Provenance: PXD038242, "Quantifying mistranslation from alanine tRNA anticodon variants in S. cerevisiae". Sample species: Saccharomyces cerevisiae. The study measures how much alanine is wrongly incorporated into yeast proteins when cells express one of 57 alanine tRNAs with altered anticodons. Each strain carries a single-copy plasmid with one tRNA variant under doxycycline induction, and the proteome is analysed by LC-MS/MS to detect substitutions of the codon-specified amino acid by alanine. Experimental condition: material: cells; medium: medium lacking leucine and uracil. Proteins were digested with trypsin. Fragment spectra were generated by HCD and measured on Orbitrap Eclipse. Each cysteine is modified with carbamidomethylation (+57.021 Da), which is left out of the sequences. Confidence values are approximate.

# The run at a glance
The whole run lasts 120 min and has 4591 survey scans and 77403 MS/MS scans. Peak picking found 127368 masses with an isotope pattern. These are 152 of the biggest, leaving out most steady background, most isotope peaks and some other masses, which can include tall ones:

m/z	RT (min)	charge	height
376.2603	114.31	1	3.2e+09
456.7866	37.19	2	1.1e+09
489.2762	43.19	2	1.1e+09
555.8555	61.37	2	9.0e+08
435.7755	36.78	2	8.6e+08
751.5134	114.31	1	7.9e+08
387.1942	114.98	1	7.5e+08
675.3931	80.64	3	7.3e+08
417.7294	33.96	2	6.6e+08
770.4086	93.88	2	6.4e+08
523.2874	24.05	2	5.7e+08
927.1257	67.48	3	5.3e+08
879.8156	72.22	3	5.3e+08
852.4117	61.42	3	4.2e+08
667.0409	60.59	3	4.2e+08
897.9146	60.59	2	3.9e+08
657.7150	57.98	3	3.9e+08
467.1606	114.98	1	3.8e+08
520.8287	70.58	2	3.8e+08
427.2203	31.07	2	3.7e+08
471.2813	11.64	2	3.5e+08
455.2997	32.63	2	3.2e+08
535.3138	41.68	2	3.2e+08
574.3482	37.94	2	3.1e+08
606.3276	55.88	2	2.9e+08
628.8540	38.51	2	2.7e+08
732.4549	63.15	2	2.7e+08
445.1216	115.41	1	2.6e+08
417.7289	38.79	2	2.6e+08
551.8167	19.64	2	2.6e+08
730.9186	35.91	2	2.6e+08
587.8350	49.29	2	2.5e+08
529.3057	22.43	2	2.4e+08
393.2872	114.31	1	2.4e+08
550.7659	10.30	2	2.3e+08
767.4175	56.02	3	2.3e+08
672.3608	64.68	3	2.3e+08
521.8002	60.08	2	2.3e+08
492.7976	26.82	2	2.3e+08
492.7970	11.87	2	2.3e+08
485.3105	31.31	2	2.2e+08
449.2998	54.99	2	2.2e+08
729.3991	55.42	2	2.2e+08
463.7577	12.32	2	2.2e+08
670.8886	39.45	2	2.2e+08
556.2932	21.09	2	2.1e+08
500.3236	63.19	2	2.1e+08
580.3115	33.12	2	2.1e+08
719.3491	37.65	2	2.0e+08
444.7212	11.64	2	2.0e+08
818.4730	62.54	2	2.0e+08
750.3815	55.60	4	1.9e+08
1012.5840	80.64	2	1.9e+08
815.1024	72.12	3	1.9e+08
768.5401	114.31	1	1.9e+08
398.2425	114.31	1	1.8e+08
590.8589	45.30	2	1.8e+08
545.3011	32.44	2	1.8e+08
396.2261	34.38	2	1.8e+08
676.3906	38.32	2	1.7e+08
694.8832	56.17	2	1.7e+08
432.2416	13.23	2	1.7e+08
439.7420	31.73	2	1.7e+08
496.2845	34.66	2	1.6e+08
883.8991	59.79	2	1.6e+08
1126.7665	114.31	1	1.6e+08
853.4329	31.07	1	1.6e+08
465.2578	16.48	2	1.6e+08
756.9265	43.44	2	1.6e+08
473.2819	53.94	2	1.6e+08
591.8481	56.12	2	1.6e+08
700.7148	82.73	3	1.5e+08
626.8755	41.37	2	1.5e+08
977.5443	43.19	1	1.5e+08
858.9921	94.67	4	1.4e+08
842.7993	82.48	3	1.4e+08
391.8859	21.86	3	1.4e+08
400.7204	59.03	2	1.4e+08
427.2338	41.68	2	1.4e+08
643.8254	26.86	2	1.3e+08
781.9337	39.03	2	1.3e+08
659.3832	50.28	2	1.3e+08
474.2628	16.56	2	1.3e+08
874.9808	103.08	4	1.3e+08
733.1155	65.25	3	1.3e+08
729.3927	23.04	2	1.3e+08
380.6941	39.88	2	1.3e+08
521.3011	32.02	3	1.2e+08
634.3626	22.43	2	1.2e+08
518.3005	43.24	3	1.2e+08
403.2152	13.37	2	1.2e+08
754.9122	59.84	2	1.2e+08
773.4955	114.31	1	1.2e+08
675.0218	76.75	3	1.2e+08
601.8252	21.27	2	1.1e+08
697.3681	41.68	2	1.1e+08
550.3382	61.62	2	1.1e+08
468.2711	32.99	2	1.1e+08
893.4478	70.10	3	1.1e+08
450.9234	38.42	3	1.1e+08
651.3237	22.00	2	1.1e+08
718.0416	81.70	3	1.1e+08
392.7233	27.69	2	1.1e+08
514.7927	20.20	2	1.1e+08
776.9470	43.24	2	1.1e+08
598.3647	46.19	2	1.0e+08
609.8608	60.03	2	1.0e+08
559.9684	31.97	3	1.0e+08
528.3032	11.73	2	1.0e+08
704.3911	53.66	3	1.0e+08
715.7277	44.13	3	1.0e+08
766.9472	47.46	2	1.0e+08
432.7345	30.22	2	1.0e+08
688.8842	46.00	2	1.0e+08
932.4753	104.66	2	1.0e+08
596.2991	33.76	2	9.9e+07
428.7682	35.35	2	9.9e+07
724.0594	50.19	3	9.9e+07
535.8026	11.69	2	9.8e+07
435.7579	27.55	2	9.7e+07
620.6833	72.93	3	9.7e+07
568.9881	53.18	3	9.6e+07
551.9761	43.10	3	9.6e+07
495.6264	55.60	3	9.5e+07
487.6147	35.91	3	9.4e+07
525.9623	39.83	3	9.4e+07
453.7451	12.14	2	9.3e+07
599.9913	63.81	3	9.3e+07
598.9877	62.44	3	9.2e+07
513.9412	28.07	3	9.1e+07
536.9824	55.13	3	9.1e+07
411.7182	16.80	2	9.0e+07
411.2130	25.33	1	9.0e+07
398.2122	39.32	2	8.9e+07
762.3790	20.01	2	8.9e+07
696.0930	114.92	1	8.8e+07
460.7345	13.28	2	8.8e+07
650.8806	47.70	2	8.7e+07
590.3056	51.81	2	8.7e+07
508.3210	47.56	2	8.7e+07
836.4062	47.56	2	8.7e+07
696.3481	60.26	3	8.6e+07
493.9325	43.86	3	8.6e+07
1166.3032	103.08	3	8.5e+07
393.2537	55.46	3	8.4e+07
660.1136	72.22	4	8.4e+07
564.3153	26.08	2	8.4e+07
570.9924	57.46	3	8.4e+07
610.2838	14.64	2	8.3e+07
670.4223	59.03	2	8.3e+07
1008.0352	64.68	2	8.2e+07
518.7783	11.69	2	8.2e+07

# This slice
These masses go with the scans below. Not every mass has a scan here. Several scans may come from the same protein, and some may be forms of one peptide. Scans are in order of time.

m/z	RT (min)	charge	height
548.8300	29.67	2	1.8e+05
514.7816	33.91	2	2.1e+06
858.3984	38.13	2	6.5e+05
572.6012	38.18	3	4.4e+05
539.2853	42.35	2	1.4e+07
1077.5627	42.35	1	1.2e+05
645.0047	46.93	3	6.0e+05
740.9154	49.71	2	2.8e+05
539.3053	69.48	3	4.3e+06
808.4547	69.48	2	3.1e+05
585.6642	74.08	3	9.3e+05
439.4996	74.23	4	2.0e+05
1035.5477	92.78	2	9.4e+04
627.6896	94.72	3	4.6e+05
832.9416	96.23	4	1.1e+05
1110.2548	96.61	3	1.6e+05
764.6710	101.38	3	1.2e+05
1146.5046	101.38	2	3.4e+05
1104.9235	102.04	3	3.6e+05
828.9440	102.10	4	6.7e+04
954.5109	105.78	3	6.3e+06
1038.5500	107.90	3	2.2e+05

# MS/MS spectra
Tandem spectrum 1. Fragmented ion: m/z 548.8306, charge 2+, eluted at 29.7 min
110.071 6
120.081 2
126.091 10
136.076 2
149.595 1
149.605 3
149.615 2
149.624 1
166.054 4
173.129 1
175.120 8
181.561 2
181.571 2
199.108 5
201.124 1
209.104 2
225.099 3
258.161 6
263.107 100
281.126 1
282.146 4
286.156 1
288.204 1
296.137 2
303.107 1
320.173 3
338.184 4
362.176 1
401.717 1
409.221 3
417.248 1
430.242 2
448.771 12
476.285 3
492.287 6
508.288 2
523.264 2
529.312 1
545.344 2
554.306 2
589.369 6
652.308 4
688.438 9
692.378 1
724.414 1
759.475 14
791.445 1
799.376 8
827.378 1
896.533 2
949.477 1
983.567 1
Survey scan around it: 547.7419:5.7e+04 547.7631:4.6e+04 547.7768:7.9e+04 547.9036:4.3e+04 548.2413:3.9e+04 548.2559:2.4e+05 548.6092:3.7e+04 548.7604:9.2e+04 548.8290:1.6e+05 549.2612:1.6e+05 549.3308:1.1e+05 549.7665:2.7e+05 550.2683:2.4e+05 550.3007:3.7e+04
Interpreted peaks:
759.475	y7
448.771	y8(2+)
688.438	y6
175.120	y1
110.071	imm(H)
589.369	y5
492.287	y9(2+)
338.184	b3
476.285	y4
409.221	b4
320.173	b3-H2O
508.288	b5
896.533	y8
296.137	SHA internal
983.567	y9
201.124	b2
791.445	b8-H2O
288.204	y2
173.129	a2
Possible peptides:
#1 ISHAVLSTIR [firm]
From: Delta-1-pyrroline-5-carboxylate dehydrogenase, mitochondrial (PUT2, P07275)

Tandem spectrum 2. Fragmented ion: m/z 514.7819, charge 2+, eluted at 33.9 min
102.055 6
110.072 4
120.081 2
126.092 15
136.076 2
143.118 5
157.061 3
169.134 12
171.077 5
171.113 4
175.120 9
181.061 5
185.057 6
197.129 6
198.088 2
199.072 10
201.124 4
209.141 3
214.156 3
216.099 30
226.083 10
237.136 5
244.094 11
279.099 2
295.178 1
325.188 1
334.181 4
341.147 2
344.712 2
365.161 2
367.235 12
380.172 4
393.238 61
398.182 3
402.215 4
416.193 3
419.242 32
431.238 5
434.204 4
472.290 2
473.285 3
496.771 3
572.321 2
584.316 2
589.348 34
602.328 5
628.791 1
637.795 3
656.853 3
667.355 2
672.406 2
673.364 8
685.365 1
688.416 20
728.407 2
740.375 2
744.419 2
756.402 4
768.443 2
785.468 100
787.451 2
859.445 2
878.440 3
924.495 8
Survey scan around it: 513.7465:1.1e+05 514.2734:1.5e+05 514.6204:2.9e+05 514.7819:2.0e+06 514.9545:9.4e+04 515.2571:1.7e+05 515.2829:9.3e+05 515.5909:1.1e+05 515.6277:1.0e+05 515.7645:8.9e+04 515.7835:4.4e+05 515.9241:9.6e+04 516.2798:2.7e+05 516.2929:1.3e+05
Interpreted peaks:
785.468	y6
393.238	y6(2+)
589.348	y4
419.242	y3
216.099	a2
688.416	y5
126.092	imm(K(ac)-NH3)
169.134	PV-CO internal
367.235	PVK[+42.0106] internal
244.094	b2
226.083	b2-H2O
175.120	y1
102.055	imm(E)
197.129	PV internal
143.118	imm(K(ac))
402.215	y3-NH3
344.712	y5(2+)
120.081	imm(F)
768.443	y6-NH3
341.147	b3
572.321	y4-NH3
295.178	y4(2+)
Possible peptides:
#1 NEPVK[+42.0106]PFR [firm]
From: Delta-1-pyrroline-5-carboxylate dehydrogenase, mitochondrial (PUT2, P07275)

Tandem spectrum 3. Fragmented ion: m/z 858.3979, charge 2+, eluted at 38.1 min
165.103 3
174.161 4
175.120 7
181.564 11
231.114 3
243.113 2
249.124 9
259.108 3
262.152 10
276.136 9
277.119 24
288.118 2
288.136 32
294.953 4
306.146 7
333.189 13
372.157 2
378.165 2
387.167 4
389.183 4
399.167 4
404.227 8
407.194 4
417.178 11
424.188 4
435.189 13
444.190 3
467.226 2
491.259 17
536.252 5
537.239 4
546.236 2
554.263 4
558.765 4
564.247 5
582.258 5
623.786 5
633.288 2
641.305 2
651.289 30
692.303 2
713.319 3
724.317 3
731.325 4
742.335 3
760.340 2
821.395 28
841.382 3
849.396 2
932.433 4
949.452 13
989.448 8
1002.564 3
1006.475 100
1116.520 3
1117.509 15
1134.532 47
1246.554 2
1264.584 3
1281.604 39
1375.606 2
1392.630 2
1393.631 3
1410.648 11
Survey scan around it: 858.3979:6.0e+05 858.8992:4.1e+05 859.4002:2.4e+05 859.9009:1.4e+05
Interpreted peaks:
1006.475	y9
1134.532	y10
1281.604	y11
288.136	b3-H2O
651.289	y6
821.395	y7
277.119	FE internal
491.259	y5
1117.509	y10-NH3
435.189	b4
949.452	y8
333.189	y3
1410.648	y12
417.178	b4-H2O
262.152	y2
249.124	TF internal
276.136	FQ internal
404.227	y4
989.448	y9-NH3
175.120	y1
306.146	b3
582.258	b5
564.247	b5-H2O
424.188	FEF internal
407.194	a4
932.433	y8-NH3
558.765	y10-H2O(2+)
554.263	a5
259.108	FE-H2O internal
1116.520	y10-H2O
1393.631	y12-NH3
1264.584	y11-NH3
231.114	TF-H2O internal
692.303	b12(2+)
546.236	QK[+42.0106]CS internal
1392.630	y12-H2O
641.305	y11(2+)
378.165	TFE internal
849.396	parent-H2O(2+)
Possible peptides:
#1 GTFEFQGQK[+42.0106]CSAASR [firm]
From: Delta-1-pyrroline-5-carboxylate dehydrogenase, mitochondrial (PUT2, P07275)

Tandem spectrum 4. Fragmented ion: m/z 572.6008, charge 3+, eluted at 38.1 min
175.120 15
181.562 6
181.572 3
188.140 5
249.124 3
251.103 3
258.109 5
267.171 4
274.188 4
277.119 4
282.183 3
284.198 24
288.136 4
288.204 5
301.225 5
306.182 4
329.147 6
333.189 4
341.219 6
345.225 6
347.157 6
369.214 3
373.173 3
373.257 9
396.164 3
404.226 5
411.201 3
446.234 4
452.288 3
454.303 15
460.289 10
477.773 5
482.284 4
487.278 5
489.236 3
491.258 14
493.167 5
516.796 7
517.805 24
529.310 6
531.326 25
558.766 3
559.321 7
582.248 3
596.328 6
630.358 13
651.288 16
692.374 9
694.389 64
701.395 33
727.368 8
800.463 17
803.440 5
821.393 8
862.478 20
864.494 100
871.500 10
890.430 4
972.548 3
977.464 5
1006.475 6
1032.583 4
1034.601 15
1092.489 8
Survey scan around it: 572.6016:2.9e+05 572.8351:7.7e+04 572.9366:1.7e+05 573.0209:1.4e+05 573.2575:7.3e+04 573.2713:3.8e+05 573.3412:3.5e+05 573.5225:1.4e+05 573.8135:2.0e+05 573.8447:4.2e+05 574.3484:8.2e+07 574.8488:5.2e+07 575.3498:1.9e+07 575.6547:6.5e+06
The same neutral mass as scan 3, in a different charge state and at about the same time. Shared peaks include that scan's y1, y3, y4, y5, y6, y7 and y9.
Interpreted peaks:
651.288	y6
175.120	y1
491.258	y5
821.393	y7
1006.475	y9
404.226	y4
333.189	y3
288.136	b3-H2O
411.201	y7(2+)
558.766	y10-H2O(2+)
Possible peptides:
#1 GTFEFQGQK[+42.0106]CSAASR [good]
From: Delta-1-pyrroline-5-carboxylate dehydrogenase, mitochondrial (PUT2, P07275)

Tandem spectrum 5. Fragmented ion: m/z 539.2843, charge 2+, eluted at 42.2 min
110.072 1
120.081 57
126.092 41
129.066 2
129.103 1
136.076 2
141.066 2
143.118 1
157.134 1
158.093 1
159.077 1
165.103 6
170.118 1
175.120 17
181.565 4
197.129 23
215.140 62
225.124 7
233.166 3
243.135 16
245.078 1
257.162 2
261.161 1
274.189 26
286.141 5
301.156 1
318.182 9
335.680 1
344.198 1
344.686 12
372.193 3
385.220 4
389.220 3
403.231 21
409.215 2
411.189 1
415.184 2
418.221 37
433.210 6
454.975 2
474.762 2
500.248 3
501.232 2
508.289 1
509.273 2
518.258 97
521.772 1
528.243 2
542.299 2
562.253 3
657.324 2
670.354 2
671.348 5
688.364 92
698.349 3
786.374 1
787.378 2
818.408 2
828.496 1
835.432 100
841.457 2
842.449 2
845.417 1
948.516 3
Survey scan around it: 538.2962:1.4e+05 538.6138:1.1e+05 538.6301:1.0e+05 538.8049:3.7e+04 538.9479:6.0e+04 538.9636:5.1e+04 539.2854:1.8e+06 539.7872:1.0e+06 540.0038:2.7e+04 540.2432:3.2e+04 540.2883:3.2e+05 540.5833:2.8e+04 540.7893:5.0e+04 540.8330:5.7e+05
Interpreted peaks:
835.432	y6
518.258	y4
688.364	y5
215.140	a2
120.081	imm(F)
126.092	imm(K(ac)-NH3)
418.221	y6(2+)
274.189	y2
403.231	y3
175.120	y1
243.135	b2
344.686	y5(2+)
318.182	FK[+42.0106] internal
225.124	b2-H2O
433.210	FK[+42.0106]D internal
286.141	K[+42.0106]D internal
385.220	y3-H2O
372.193	b3-H2O
948.516	y7
233.166	LF-CO internal
500.248	y4-H2O
562.253	FK[+42.0106]DE internal
409.215	y6-H2O(2+)
415.184	K[+42.0106]DE internal
818.408	y6-NH3
474.762	y7(2+)
257.162	y2-NH3
657.324	b5-H2O
670.354	y5-H2O
542.299	b4-H2O
501.232	y4-NH3
245.078	DE internal
143.118	imm(K(ac))
786.374	b6-H2O
335.680	y5-H2O(2+)
158.093	y1-NH3
261.161	LF internal
Possible peptides:
#1 ELFK[+42.0106]DEVR [firm]
From: GMP synthase [glutamine-hydrolyzing] (GUA1, P38625)

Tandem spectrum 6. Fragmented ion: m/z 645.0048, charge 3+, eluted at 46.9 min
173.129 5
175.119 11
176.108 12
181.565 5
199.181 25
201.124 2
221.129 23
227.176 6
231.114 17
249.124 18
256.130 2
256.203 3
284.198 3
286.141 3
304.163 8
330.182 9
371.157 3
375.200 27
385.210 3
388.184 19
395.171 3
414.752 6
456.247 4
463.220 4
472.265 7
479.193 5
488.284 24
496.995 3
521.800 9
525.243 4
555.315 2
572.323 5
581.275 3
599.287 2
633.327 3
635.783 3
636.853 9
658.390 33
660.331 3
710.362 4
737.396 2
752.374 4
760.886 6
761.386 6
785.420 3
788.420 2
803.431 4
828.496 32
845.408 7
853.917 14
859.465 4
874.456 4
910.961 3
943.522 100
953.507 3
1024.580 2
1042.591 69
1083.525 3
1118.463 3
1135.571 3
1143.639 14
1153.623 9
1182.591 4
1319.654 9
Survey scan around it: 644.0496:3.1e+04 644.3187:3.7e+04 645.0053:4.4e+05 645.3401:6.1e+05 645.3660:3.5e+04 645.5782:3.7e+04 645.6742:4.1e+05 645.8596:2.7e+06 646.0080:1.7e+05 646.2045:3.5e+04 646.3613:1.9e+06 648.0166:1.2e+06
Interpreted peaks:
199.181	a2
388.184	y4
853.917	y16(2+)
845.408	y16-NH3(2+)
761.386	y14(2+) isotope
760.886	y14(2+)
227.176	b2
525.243	y5
710.362	y13(2+)
874.456	y8
752.374	y14-NH3(2+)
371.157	y4-NH3
1135.571	y10
284.198	b3
256.203	a3
737.396	y7
Possible peptides:
#1 IIGETGGK[+42.0106]NFHLVHPSAN [firm]
From: Delta-1-pyrroline-5-carboxylate dehydrogenase, mitochondrial (PUT2, P07275)

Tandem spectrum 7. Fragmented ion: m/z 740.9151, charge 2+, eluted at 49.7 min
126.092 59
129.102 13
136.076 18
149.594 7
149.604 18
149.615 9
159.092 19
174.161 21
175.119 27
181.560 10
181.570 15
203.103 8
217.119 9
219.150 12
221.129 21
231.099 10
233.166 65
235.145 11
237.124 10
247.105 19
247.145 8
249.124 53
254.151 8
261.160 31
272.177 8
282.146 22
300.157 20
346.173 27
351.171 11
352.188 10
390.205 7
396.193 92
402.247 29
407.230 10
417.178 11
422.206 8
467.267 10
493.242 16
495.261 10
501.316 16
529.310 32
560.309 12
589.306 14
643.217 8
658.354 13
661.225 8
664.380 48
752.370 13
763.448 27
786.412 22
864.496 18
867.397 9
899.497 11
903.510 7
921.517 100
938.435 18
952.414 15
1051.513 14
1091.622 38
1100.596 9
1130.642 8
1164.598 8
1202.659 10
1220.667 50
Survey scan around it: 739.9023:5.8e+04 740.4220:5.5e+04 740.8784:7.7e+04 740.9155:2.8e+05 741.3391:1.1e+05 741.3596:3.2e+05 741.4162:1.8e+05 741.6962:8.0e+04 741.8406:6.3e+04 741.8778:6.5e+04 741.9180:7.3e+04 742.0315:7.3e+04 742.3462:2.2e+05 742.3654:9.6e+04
Interpreted peaks:
921.517	y8
233.166	a2
126.092	imm(K(ac)-NH3)
1220.667	y10
664.380	y5
1091.622	y9
261.160	b2
402.247	y3
175.119	y1
763.448	y6
864.496	y7
136.076	imm(Y)
501.316	y4
560.309	b4
1202.659	y10-H2O
903.510	y8-H2O
390.205	b3
Possible peptides:
#1 FIEK[+42.0106]GTVYVGK[+42.0106]R [good]
From: Signal peptidase complex subunit 2 (SPC2, Q04969)

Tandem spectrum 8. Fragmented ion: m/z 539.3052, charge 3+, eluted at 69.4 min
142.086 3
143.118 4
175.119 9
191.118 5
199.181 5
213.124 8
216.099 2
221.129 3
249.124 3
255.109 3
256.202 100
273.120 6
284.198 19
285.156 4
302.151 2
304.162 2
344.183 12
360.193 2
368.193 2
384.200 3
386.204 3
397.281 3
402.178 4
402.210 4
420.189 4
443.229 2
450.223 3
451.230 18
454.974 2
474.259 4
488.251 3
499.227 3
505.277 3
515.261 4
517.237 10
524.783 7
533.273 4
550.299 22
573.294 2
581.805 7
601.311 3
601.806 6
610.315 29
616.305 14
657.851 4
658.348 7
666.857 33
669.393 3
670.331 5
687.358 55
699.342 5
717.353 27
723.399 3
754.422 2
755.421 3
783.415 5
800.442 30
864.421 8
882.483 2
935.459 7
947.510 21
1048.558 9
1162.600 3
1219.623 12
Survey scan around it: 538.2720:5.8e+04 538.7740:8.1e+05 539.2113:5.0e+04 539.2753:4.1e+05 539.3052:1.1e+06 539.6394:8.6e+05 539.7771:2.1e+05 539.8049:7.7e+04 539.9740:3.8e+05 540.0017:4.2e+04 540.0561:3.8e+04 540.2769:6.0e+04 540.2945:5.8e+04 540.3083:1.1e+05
Interpreted peaks:
256.202	a2
687.358	y5
666.857	y11(2+)
800.442	y6
610.315	y10(2+)
550.299	y4
947.510	y7
284.198	b2
451.230	y3
1219.623	y10
344.183	y5(2+)
175.119	y1
1048.558	y8
581.805	y9(2+)
658.348	y11-NH3(2+)
524.783	y8(2+)
601.806	y10-NH3(2+)
273.120	GNT internal
783.415	y6-NH3
670.331	y5-NH3
657.851	y11-H2O(2+)
285.156	IGN internal
533.273	y4-NH3
474.259	y7(2+)
420.189	GNTF internal
143.118	a1
221.129	TF-CO internal
1162.600	y9
249.124	TF internal
397.281	b3
723.399	y12(2+)
386.204	IGNT internal
601.311	y10-H2O(2+)
255.109	GNT-H2O internal
669.393	b6
573.294	y9-NH3(2+)
216.099	NT internal
304.162	y2
Possible peptides:
#1 K[+42.0106]IIGNTFIHVFER [firm]
From: GMP synthase [glutamine-hydrolyzing] (GUA1, P38625)

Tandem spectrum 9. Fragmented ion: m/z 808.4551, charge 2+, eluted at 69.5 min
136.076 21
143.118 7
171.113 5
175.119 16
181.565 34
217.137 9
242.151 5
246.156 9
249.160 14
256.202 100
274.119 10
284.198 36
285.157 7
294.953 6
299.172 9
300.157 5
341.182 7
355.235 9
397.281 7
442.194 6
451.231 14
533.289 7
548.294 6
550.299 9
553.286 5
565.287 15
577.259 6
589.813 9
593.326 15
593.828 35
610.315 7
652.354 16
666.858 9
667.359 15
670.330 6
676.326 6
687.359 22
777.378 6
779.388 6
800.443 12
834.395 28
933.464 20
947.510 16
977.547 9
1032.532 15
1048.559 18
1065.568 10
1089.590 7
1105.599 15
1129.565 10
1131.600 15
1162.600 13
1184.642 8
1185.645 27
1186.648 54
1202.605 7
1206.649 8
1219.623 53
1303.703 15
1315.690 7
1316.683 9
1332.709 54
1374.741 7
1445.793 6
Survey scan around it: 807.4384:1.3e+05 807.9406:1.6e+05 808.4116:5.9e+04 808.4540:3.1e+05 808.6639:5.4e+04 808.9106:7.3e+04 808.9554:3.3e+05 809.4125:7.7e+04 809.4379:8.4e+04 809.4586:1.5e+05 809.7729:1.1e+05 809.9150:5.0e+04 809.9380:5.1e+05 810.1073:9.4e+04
The same neutral mass as scan 8, at another charge and at about the same time. Recurring here: that scan's y5, y6, y7, y8, y9, y10, y10(2+) and y11(2+).
Interpreted peaks:
256.202	a2
1332.709	y11
1219.623	y10
284.198	b2
687.359	y5
1048.559	y8
947.510	y7
175.119	y1
667.359	y11(2+) isotope
451.231	y3
1162.600	y9
800.443	y6
550.299	y4
666.858	y11(2+)
1316.683	y11-NH3 isotope
1315.690	y11-NH3
1202.605	y10-NH3
397.281	b3
143.118	a1
285.157	IGN internal
610.315	y10(2+)
670.330	y5-NH3
1445.793	y12
171.113	IG internal
Possible peptides:
#1 K[+42.0106]IIGNTFIHVFER [firm]
From: GMP synthase [glutamine-hydrolyzing] (GUA1, P38625)

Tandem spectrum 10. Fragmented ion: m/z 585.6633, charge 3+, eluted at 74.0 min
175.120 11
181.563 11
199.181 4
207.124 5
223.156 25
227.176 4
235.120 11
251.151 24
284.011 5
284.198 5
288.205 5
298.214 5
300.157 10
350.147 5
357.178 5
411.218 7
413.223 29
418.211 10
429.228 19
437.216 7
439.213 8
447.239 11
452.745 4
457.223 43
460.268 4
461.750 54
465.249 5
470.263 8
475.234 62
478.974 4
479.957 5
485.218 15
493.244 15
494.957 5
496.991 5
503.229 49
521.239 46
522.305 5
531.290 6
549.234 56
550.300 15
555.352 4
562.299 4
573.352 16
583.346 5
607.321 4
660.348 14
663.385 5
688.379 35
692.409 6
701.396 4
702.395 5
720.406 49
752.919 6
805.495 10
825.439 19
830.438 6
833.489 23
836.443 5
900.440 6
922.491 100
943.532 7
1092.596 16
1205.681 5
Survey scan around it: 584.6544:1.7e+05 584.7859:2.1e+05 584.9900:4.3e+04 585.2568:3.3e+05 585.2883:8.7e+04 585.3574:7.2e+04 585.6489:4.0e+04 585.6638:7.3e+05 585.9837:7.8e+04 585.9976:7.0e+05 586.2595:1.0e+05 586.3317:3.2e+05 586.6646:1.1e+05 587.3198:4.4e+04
Interpreted peaks:
922.491	y7
461.750	y7(2+)
720.406	b7
688.379	y5
413.223	y6(2+)
223.156	a2
251.151	b2
833.489	b8
825.439	y6
573.352	y4
1092.596	y9
550.300	b5
175.120	y1
235.120	PH internal
300.157	LGE internal
805.495	a8
437.216	b4
752.919	y13(2+)
692.409	a7
702.395	b7-H2O
207.124	PH-CO internal
1205.681	y10
284.198	LLG internal
465.249	HDLV internal
350.147	PHD internal
663.385	b6
522.305	a5
562.299	PHDLV internal
199.181	LL-CO internal
227.176	LL internal
460.268	y3
452.745	y7-H2O(2+)
Possible peptides:
#1 HLGELLGIPHDLVWR [firm]
From: GMP synthase [glutamine-hydrolyzing] (GUA1, P38625)

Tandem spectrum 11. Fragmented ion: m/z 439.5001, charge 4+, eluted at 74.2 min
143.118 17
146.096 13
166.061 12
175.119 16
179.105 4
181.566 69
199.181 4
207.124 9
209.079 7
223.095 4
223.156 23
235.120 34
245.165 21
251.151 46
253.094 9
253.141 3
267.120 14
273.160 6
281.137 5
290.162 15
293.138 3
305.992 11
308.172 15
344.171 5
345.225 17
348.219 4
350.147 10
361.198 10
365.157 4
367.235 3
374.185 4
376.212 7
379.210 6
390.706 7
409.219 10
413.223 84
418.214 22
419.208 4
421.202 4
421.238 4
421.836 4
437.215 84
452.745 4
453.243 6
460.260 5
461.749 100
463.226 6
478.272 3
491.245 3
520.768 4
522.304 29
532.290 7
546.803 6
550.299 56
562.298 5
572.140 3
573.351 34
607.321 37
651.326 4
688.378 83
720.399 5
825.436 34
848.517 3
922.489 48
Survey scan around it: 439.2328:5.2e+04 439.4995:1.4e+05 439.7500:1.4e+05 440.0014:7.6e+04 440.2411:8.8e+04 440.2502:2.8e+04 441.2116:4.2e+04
The same neutral mass as scan 10, at another charge and at about the same time. Shared peaks include scan 10's b7, y1, y4, y5, y6, y6(2+), y7 and y7(2+).
Interpreted peaks:
461.749	y7(2+)
437.215	b4
413.223	y6(2+)
688.378	y5
550.299	b5
922.489	y7
251.151	b2
235.120	PH internal
573.351	y4
825.436	y6
522.304	a5
223.156	a2
175.119	y1
308.172	b3
290.162	b3-H2O
409.219	a4
361.198	y2
350.147	PHD internal
253.094	HD internal
207.124	PH-CO internal
532.290	b5-H2O
546.803	y9(2+)
344.171	y2-NH3
720.399	b7
562.298	PHDLV internal
452.745	y7-H2O(2+)
419.208	b4-H2O
Possible peptides:
#1 HLGELLGIPHDLVWR [firm]
From: GMP synthase [glutamine-hydrolyzing] (GUA1, P38625)

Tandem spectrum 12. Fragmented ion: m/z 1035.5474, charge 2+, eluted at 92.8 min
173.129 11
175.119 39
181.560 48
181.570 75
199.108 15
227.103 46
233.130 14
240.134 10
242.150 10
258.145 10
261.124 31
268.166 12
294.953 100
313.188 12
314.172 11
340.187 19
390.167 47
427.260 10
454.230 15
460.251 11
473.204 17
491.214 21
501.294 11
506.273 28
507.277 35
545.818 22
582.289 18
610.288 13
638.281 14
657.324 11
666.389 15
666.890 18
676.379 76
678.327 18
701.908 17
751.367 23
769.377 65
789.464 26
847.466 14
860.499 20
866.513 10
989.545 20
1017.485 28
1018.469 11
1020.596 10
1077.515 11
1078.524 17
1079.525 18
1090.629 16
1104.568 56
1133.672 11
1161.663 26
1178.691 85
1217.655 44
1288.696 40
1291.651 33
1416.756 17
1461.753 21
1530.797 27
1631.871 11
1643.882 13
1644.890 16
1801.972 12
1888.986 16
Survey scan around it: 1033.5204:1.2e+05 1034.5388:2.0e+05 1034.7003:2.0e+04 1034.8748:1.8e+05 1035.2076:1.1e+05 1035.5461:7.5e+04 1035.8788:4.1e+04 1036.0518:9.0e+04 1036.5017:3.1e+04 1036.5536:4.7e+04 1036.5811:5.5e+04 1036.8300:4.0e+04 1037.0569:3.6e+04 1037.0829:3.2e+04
Interpreted peaks:
676.379	y6
1104.568	y10
1217.655	y11
1288.696	y12
175.119	y1
1530.797	y14
789.464	y7
989.545	y9
860.499	y8
340.187	IPE internal
582.289	PELNQ internal
1416.756	y13
1644.890	y15 isotope
454.230	PELN internal
1643.882	y15
313.188	QAL internal
173.129	a2
314.172	EAL internal
Possible peptides:
#1 SIPELNQALDEALPSVFAR [firm]
From: Signal peptidase complex subunit 2 (SPC2, Q04969)

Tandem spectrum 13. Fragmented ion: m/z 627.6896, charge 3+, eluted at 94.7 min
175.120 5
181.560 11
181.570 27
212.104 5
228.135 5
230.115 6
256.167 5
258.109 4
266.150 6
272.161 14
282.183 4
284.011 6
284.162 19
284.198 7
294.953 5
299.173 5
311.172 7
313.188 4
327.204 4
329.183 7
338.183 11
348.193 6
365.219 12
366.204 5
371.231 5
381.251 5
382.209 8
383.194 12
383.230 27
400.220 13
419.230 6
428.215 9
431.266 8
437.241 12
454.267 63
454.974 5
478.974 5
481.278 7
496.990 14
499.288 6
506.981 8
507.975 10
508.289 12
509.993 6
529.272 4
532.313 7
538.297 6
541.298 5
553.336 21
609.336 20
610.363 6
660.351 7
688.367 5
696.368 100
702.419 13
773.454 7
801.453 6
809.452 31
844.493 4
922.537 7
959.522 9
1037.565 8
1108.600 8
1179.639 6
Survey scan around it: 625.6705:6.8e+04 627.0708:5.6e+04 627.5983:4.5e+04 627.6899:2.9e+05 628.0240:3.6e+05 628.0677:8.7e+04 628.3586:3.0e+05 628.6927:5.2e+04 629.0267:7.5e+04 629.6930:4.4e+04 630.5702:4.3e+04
Interpreted peaks:
696.368	y5
809.452	y6
609.336	y4
272.161	b3
702.419	b6
508.289	y3
338.183	y2
959.522	b9
428.215	K[+42.0106]AAD internal
1037.565	y8
1108.600	y9
431.266	FLK[+42.0106] internal
773.454	b7
532.313	b5
922.537	y7
1179.639	y10
419.230	b4
175.120	y1
313.188	K[+42.0106]AA internal
844.493	b8
258.109	AAD internal
Possible peptides:
#1 SAIFLK[+42.0106]AADLISTK[+42.0106]YR [good]
From: Delta-1-pyrroline-5-carboxylate dehydrogenase, mitochondrial (PUT2, P07275)

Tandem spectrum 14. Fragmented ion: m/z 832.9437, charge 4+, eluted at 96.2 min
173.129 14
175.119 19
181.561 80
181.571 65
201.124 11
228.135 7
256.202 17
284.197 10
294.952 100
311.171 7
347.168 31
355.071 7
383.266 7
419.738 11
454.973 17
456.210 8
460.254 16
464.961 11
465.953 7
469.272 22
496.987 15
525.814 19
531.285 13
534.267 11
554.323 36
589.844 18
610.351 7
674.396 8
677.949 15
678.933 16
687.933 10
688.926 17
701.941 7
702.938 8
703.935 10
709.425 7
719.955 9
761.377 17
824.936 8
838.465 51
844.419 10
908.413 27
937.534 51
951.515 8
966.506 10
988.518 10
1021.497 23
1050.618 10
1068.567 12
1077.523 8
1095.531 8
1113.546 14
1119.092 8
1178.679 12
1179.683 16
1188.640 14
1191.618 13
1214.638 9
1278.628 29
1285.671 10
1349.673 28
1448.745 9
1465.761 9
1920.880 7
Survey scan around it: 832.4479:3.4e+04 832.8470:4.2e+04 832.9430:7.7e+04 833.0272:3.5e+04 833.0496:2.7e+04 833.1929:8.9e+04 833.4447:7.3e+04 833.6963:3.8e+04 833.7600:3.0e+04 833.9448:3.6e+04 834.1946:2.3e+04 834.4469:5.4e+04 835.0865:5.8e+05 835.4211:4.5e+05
Interpreted peaks:
838.465	b8
937.534	b9
554.323	b11(2+)
347.168	y3
1278.628	y11
1349.673	y12
908.413	y8
1021.497	y9
469.272	b9(2+)
525.814	b10(2+)
175.119	y1
589.844	b12(2+)
256.202	a2
761.377	y7
1179.683	b12 isotope
460.254	y4
173.129	TV-CO internal
1191.618	y10
531.285	y5
1178.679	b12
419.738	b8(2+)
201.124	TV internal
1285.671	y12-CH4SO
1050.618	b10
844.419	y8-CH4SO
284.197	b2
1448.745	y13
1214.638	y11-CH4SO
228.135	GAV internal
383.266	b3
709.425	b7
Possible peptides:
#1 K[+42.0106]LVGPTAEVIGAVSGGVDSTVASK[+42.0106]LM[+15.9949]TEAIGDR [fair]
From: GMP synthase [glutamine-hydrolyzing] (GUA1, P38625), if the peptide is right

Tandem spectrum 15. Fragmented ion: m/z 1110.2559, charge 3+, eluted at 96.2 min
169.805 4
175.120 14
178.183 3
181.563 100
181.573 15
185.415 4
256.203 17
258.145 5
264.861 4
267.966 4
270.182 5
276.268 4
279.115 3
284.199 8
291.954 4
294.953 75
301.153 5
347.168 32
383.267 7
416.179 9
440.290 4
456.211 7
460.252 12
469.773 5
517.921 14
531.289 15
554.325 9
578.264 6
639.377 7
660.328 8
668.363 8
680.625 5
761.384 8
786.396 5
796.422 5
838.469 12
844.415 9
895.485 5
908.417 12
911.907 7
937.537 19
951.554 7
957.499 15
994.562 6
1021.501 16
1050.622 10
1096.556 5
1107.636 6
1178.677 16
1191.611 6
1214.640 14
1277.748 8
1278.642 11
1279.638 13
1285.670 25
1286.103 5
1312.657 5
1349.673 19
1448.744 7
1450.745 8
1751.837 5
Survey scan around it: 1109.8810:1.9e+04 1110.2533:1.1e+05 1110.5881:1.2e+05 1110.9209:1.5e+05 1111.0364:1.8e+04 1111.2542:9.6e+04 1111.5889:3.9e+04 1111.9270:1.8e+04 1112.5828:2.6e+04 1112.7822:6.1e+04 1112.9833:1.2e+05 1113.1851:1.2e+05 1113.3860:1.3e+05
Interpreted peaks:
347.168	y3
1285.670	y12-CH4SO
1349.673	y12
937.537	b9
256.203	a2
1021.501	y9
1178.677	b12
531.289	y5
957.499	y9-CH4SO
175.120	y1
1214.640	y11-CH4SO
1279.638	y11 isotope
838.469	b8
908.417	y8
460.252	y4
1278.642	y11
1050.622	b10
554.325	b11(2+)
844.415	y8-CH4SO
284.199	b2
761.384	y7
1277.748	b13
660.328	y6
1448.744	y13
639.377	b13(2+)
383.267	b3
1107.636	b11
1191.611	y10
258.145	SK[+42.0106] internal
1751.837	y16
301.153	VSGG internal
270.182	LVG internal
440.290	b4
Possible peptides:
#1 K[+42.0106]LVGPTAEVIGAVSGGVDSTVASK[+42.0106]LM[+15.9949]TEAIGDR [good]
From: GMP synthase [glutamine-hydrolyzing] (GUA1, P38625)

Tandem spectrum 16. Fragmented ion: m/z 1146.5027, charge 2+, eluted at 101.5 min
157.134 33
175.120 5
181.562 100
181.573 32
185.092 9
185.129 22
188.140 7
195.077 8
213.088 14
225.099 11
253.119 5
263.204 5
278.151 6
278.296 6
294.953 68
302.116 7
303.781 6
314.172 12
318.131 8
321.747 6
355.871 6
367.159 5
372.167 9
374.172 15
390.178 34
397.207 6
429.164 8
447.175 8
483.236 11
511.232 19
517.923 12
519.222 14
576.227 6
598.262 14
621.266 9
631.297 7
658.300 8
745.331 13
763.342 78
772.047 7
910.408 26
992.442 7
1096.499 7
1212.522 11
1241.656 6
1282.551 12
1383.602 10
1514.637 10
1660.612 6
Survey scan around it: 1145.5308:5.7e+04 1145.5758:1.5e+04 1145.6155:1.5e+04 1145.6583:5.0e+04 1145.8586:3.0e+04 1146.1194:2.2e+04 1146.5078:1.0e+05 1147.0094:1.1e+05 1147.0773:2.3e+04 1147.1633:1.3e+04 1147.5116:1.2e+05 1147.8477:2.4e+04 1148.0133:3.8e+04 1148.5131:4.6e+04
Interpreted peaks:
763.342	y6
390.178	y3
157.134	a2
910.408	y7
185.129	b2
511.232	PFEH internal
374.172	PFE internal
598.262	PFEHS internal
519.222	y4
745.331	y6-H2O
1282.551	y10
314.172	b3
225.099	HS internal
1383.602	y11
1514.637	y12
372.167	y3-H2O
318.131	TTD internal
447.175	ETTD internal
1096.499	y8
302.116	DW internal
631.297	b6
992.442	b9-H2O
397.207	b4-H2O
253.119	y2
Possible peptides:
#1 AIETTDFMTADWFPFEHSF [firm]
From: GMP synthase [glutamine-hydrolyzing] (GUA1, P38625)

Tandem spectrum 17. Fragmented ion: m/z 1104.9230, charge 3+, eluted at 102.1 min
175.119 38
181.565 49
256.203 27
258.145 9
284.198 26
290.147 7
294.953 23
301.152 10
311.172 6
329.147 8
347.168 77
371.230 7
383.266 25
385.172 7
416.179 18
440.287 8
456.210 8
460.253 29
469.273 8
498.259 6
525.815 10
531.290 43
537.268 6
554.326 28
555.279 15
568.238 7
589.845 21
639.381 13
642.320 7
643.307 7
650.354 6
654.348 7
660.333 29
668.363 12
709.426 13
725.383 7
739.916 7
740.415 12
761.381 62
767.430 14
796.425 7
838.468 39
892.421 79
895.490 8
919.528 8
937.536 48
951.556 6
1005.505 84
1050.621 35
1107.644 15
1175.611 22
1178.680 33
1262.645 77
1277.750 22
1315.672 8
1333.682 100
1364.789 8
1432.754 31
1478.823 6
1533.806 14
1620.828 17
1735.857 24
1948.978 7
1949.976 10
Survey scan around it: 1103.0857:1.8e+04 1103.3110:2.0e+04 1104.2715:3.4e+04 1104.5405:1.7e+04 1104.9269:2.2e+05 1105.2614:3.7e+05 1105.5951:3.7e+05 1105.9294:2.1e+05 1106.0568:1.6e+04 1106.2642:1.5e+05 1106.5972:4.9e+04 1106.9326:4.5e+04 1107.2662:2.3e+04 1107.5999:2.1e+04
Interpreted peaks:
1333.682	y12
1005.505	y9
892.421	y8
347.168	y3
1262.645	y11
761.381	y7
937.536	b9
531.290	y5
838.468	b8
175.119	y1
1050.621	b10
1178.680	b12
1432.754	y13
660.333	y6
460.253	y4
554.326	b11(2+)
256.203	a2
284.198	b2
383.266	b3
1735.857	y16
1277.750	b13
1175.611	y10
589.845	b12(2+)
1620.828	y15
1107.644	b11
1533.806	y14
639.381	b13(2+)
709.426	b7
525.815	b10(2+)
1949.976	y19 isotope
301.152	VSGG internal
258.145	SK[+42.0106] internal
469.273	b9(2+)
440.287	b4
329.147	GGVD internal
1364.789	b14
1315.672	y12-H2O
919.528	b9-H2O
371.230	SK[+42.0106]L internal
643.307	y6-NH3
642.320	y6-H2O
1948.978	y19
739.916	b16(2+)
290.147	y2
498.259	PTAEV internal
1478.823	b16
Possible peptides:
#1 [+42.0106]-KLVGPTAEVIGAVSGGVDSTVASK[+42.0106]LMTEAIGDR [tentative]
#2 K[+42.0106]LVGPTAEVIGAVSGGVDSTVASK[+42.0106]LMTEAIGDR [speculative]
The site of the modification is ambiguous.
From: GMP synthase [glutamine-hydrolyzing] (GUA1, P38625), if the peptide is right

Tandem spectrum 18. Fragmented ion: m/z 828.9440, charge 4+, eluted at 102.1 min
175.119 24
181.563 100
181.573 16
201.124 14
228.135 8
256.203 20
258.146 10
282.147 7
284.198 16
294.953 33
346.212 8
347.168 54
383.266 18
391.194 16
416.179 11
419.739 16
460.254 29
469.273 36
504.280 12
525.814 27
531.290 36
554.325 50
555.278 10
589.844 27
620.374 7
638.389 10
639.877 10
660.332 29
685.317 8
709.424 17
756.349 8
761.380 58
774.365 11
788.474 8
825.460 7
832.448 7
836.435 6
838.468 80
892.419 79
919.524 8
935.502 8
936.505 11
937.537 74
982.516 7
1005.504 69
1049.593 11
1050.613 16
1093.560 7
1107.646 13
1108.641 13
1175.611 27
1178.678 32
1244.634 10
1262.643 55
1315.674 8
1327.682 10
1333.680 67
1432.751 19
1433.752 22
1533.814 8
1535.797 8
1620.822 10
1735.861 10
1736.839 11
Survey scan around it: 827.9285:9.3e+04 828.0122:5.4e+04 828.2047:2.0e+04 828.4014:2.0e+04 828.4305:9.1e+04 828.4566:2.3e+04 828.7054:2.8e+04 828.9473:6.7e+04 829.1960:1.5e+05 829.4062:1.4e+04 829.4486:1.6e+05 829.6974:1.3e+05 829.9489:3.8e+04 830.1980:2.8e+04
Compared with scan 15, this peptide measures about 16.00 Da lighter. Recurring here: that scan's b11(2+), b12, y1, y3, y4, y5, y6 and y7. Shifted by that mass: scan 15's y8 to 892.419, y9 to 1005.504, y10 to 1175.611, y11 to 1262.643, y12 to 1333.680.
Interpreted peaks:
838.468	b8
892.419	y8
937.537	b9
1005.504	y9
1333.680	y12
761.380	y7
1262.643	y11
347.168	y3
554.325	b11(2+)
531.290	y5
469.273	b9(2+)
1178.678	b12
660.332	y6
460.254	y4
525.814	b10(2+)
589.844	b12(2+)
1175.611	y10
175.119	y1
1433.752	y13 isotope
256.203	a2
1432.751	y13
383.266	b3
709.424	b7
419.739	b8(2+)
1050.613	b10
284.198	b2
201.124	TV internal
1107.646	b11
1108.641	b11 isotope
638.389	b6
1244.634	y11-H2O
1735.861	y16
258.146	SK[+42.0106] internal
1620.822	y15
228.135	GAV internal
1315.674	y12-H2O
346.212	b7-H2O(2+)
919.524	b9-H2O
620.374	b6-H2O
Possible peptides:
#1 K[+42.0106]LVGPTAEVIGAVSGGVDSTVASK[+42.0106]LMTEAIGDR [fair]
From: GMP synthase [glutamine-hydrolyzing] (GUA1, P38625), if the peptide is right

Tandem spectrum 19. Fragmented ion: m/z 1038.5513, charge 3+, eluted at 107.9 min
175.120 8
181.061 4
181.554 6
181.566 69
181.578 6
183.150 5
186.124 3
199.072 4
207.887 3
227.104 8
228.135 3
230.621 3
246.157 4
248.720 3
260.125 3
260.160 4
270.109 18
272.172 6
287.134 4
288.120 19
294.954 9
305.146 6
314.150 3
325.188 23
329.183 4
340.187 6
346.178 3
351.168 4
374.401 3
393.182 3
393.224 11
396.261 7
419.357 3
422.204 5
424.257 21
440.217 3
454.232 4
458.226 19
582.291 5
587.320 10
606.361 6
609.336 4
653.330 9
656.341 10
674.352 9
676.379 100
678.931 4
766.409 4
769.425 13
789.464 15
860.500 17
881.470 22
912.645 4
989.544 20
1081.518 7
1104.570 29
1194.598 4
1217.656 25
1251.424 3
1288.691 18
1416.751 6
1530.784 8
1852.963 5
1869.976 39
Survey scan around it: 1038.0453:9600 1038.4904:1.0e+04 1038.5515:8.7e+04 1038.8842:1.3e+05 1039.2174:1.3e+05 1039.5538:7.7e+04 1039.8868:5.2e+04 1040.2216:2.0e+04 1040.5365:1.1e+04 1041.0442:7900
Compared with scan 12, the neutral mass is about 1043.55 Da heavier. Shared peaks include that scan's y7, y8, y9, y10, y11, y12, y13 and y14.
Interpreted peaks:
676.379	y6
1869.976	y17
1104.570	y10
1217.656	y11
325.188	PIN internal
881.470	b8
424.257	PINV internal
989.544	y9
458.226	b4
288.120	b3
1288.691	y12
270.109	b3-H2O
860.500	y8
789.464	y7
393.224	y3
587.320	PINVY internal
653.330	PELNQA internal
674.352	PINVYS internal
175.120	y1
1530.784	y14
227.104	PE internal
340.187	IPE internal
1416.751	y13
582.291	PELNQ internal
1852.963	y17-NH3
454.232	PELN internal
609.336	y11(2+)
329.183	SAK[+42.0106] internal
246.157	y2
199.072	b2-H2O
440.217	b4-H2O
228.135	IN internal
260.125	a3
Possible peptides:
#1 [+42.0106]-SSAK[+42.0106]PINVYSIPELNQALDEALPSVFAR [firm]
From: Signal peptidase complex subunit 2 (SPC2, Q04969)

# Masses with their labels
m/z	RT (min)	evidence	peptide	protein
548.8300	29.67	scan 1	ISHAVLSTIR	PUT2
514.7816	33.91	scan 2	NEPVK[+42.0106]PFR	PUT2
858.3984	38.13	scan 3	GTFEFQGQK[+42.0106]CSAASR	PUT2
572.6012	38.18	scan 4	GTFEFQGQK[+42.0106]CSAASR	PUT2
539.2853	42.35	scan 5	ELFK[+42.0106]DEVR	GUA1
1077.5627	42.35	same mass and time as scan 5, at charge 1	ELFK[+42.0106]DEVR	GUA1
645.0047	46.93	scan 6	IIGETGGK[+42.0106]NFHLVHPSAN	PUT2
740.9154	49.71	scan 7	FIEK[+42.0106]GTVYVGK[+42.0106]R	SPC2
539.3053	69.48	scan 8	K[+42.0106]IIGNTFIHVFER	GUA1
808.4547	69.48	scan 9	K[+42.0106]IIGNTFIHVFER	GUA1
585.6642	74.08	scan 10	HLGELLGIPHDLVWR	GUA1
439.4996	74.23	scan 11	HLGELLGIPHDLVWR	GUA1
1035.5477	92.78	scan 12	SIPELNQALDEALPSVFAR	SPC2
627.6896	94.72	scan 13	SAIFLK[+42.0106]AADLISTK[+42.0106]YR	PUT2
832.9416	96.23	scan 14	K[+42.0106]LVGPTAEVIGAVSGGVDSTVASK[+42.0106]LM[+15.9949]TEAIGDR (uncertain)	GUA1, if the peptide is right
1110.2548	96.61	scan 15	K[+42.0106]LVGPTAEVIGAVSGGVDSTVASK[+42.0106]LM[+15.9949]TEAIGDR	GUA1
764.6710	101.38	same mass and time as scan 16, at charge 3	AIETTDFMTADWFPFEHSF	GUA1
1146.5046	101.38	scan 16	AIETTDFMTADWFPFEHSF	GUA1
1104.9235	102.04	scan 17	[+42.0106]-KLVGPTAEVIGAVSGGVDSTVASK[+42.0106]LMTEAIGDR (only a guess)	GUA1, if the peptide is right
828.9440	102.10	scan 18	K[+42.0106]LVGPTAEVIGAVSGGVDSTVASK[+42.0106]LMTEAIGDR (uncertain)	GUA1, if the peptide is right
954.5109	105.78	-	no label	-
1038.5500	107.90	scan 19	[+42.0106]-SSAK[+42.0106]PINVYSIPELNQALDEALPSVFAR	SPC2

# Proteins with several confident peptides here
- Scans 1, 2, 3, 4, 6 and 13: 5 peptides of Delta-1-pyrroline-5-carboxylate dehydrogenase, mitochondrial (PUT2, P07275). These scans cover residues 30-37, 125-140 and 314-356 of its 575 residues.
- Scans 5, 8, 9, 10, 11, 15 and 16: 5 peptides of GMP synthase [glutamine-hydrolyzing] (GUA1, P38625). These scans cover residues 218-250, 305-317, 378-400 and 474-492 of its 525 residues. Scans 14, 17 and 18 may belong here too.
- Scans 7, 12 and 19: 3 peptides of Signal peptidase complex subunit 2 (SPC2, Q04969). These scans cover residues 2-29 and 92-103 of its 178 residues.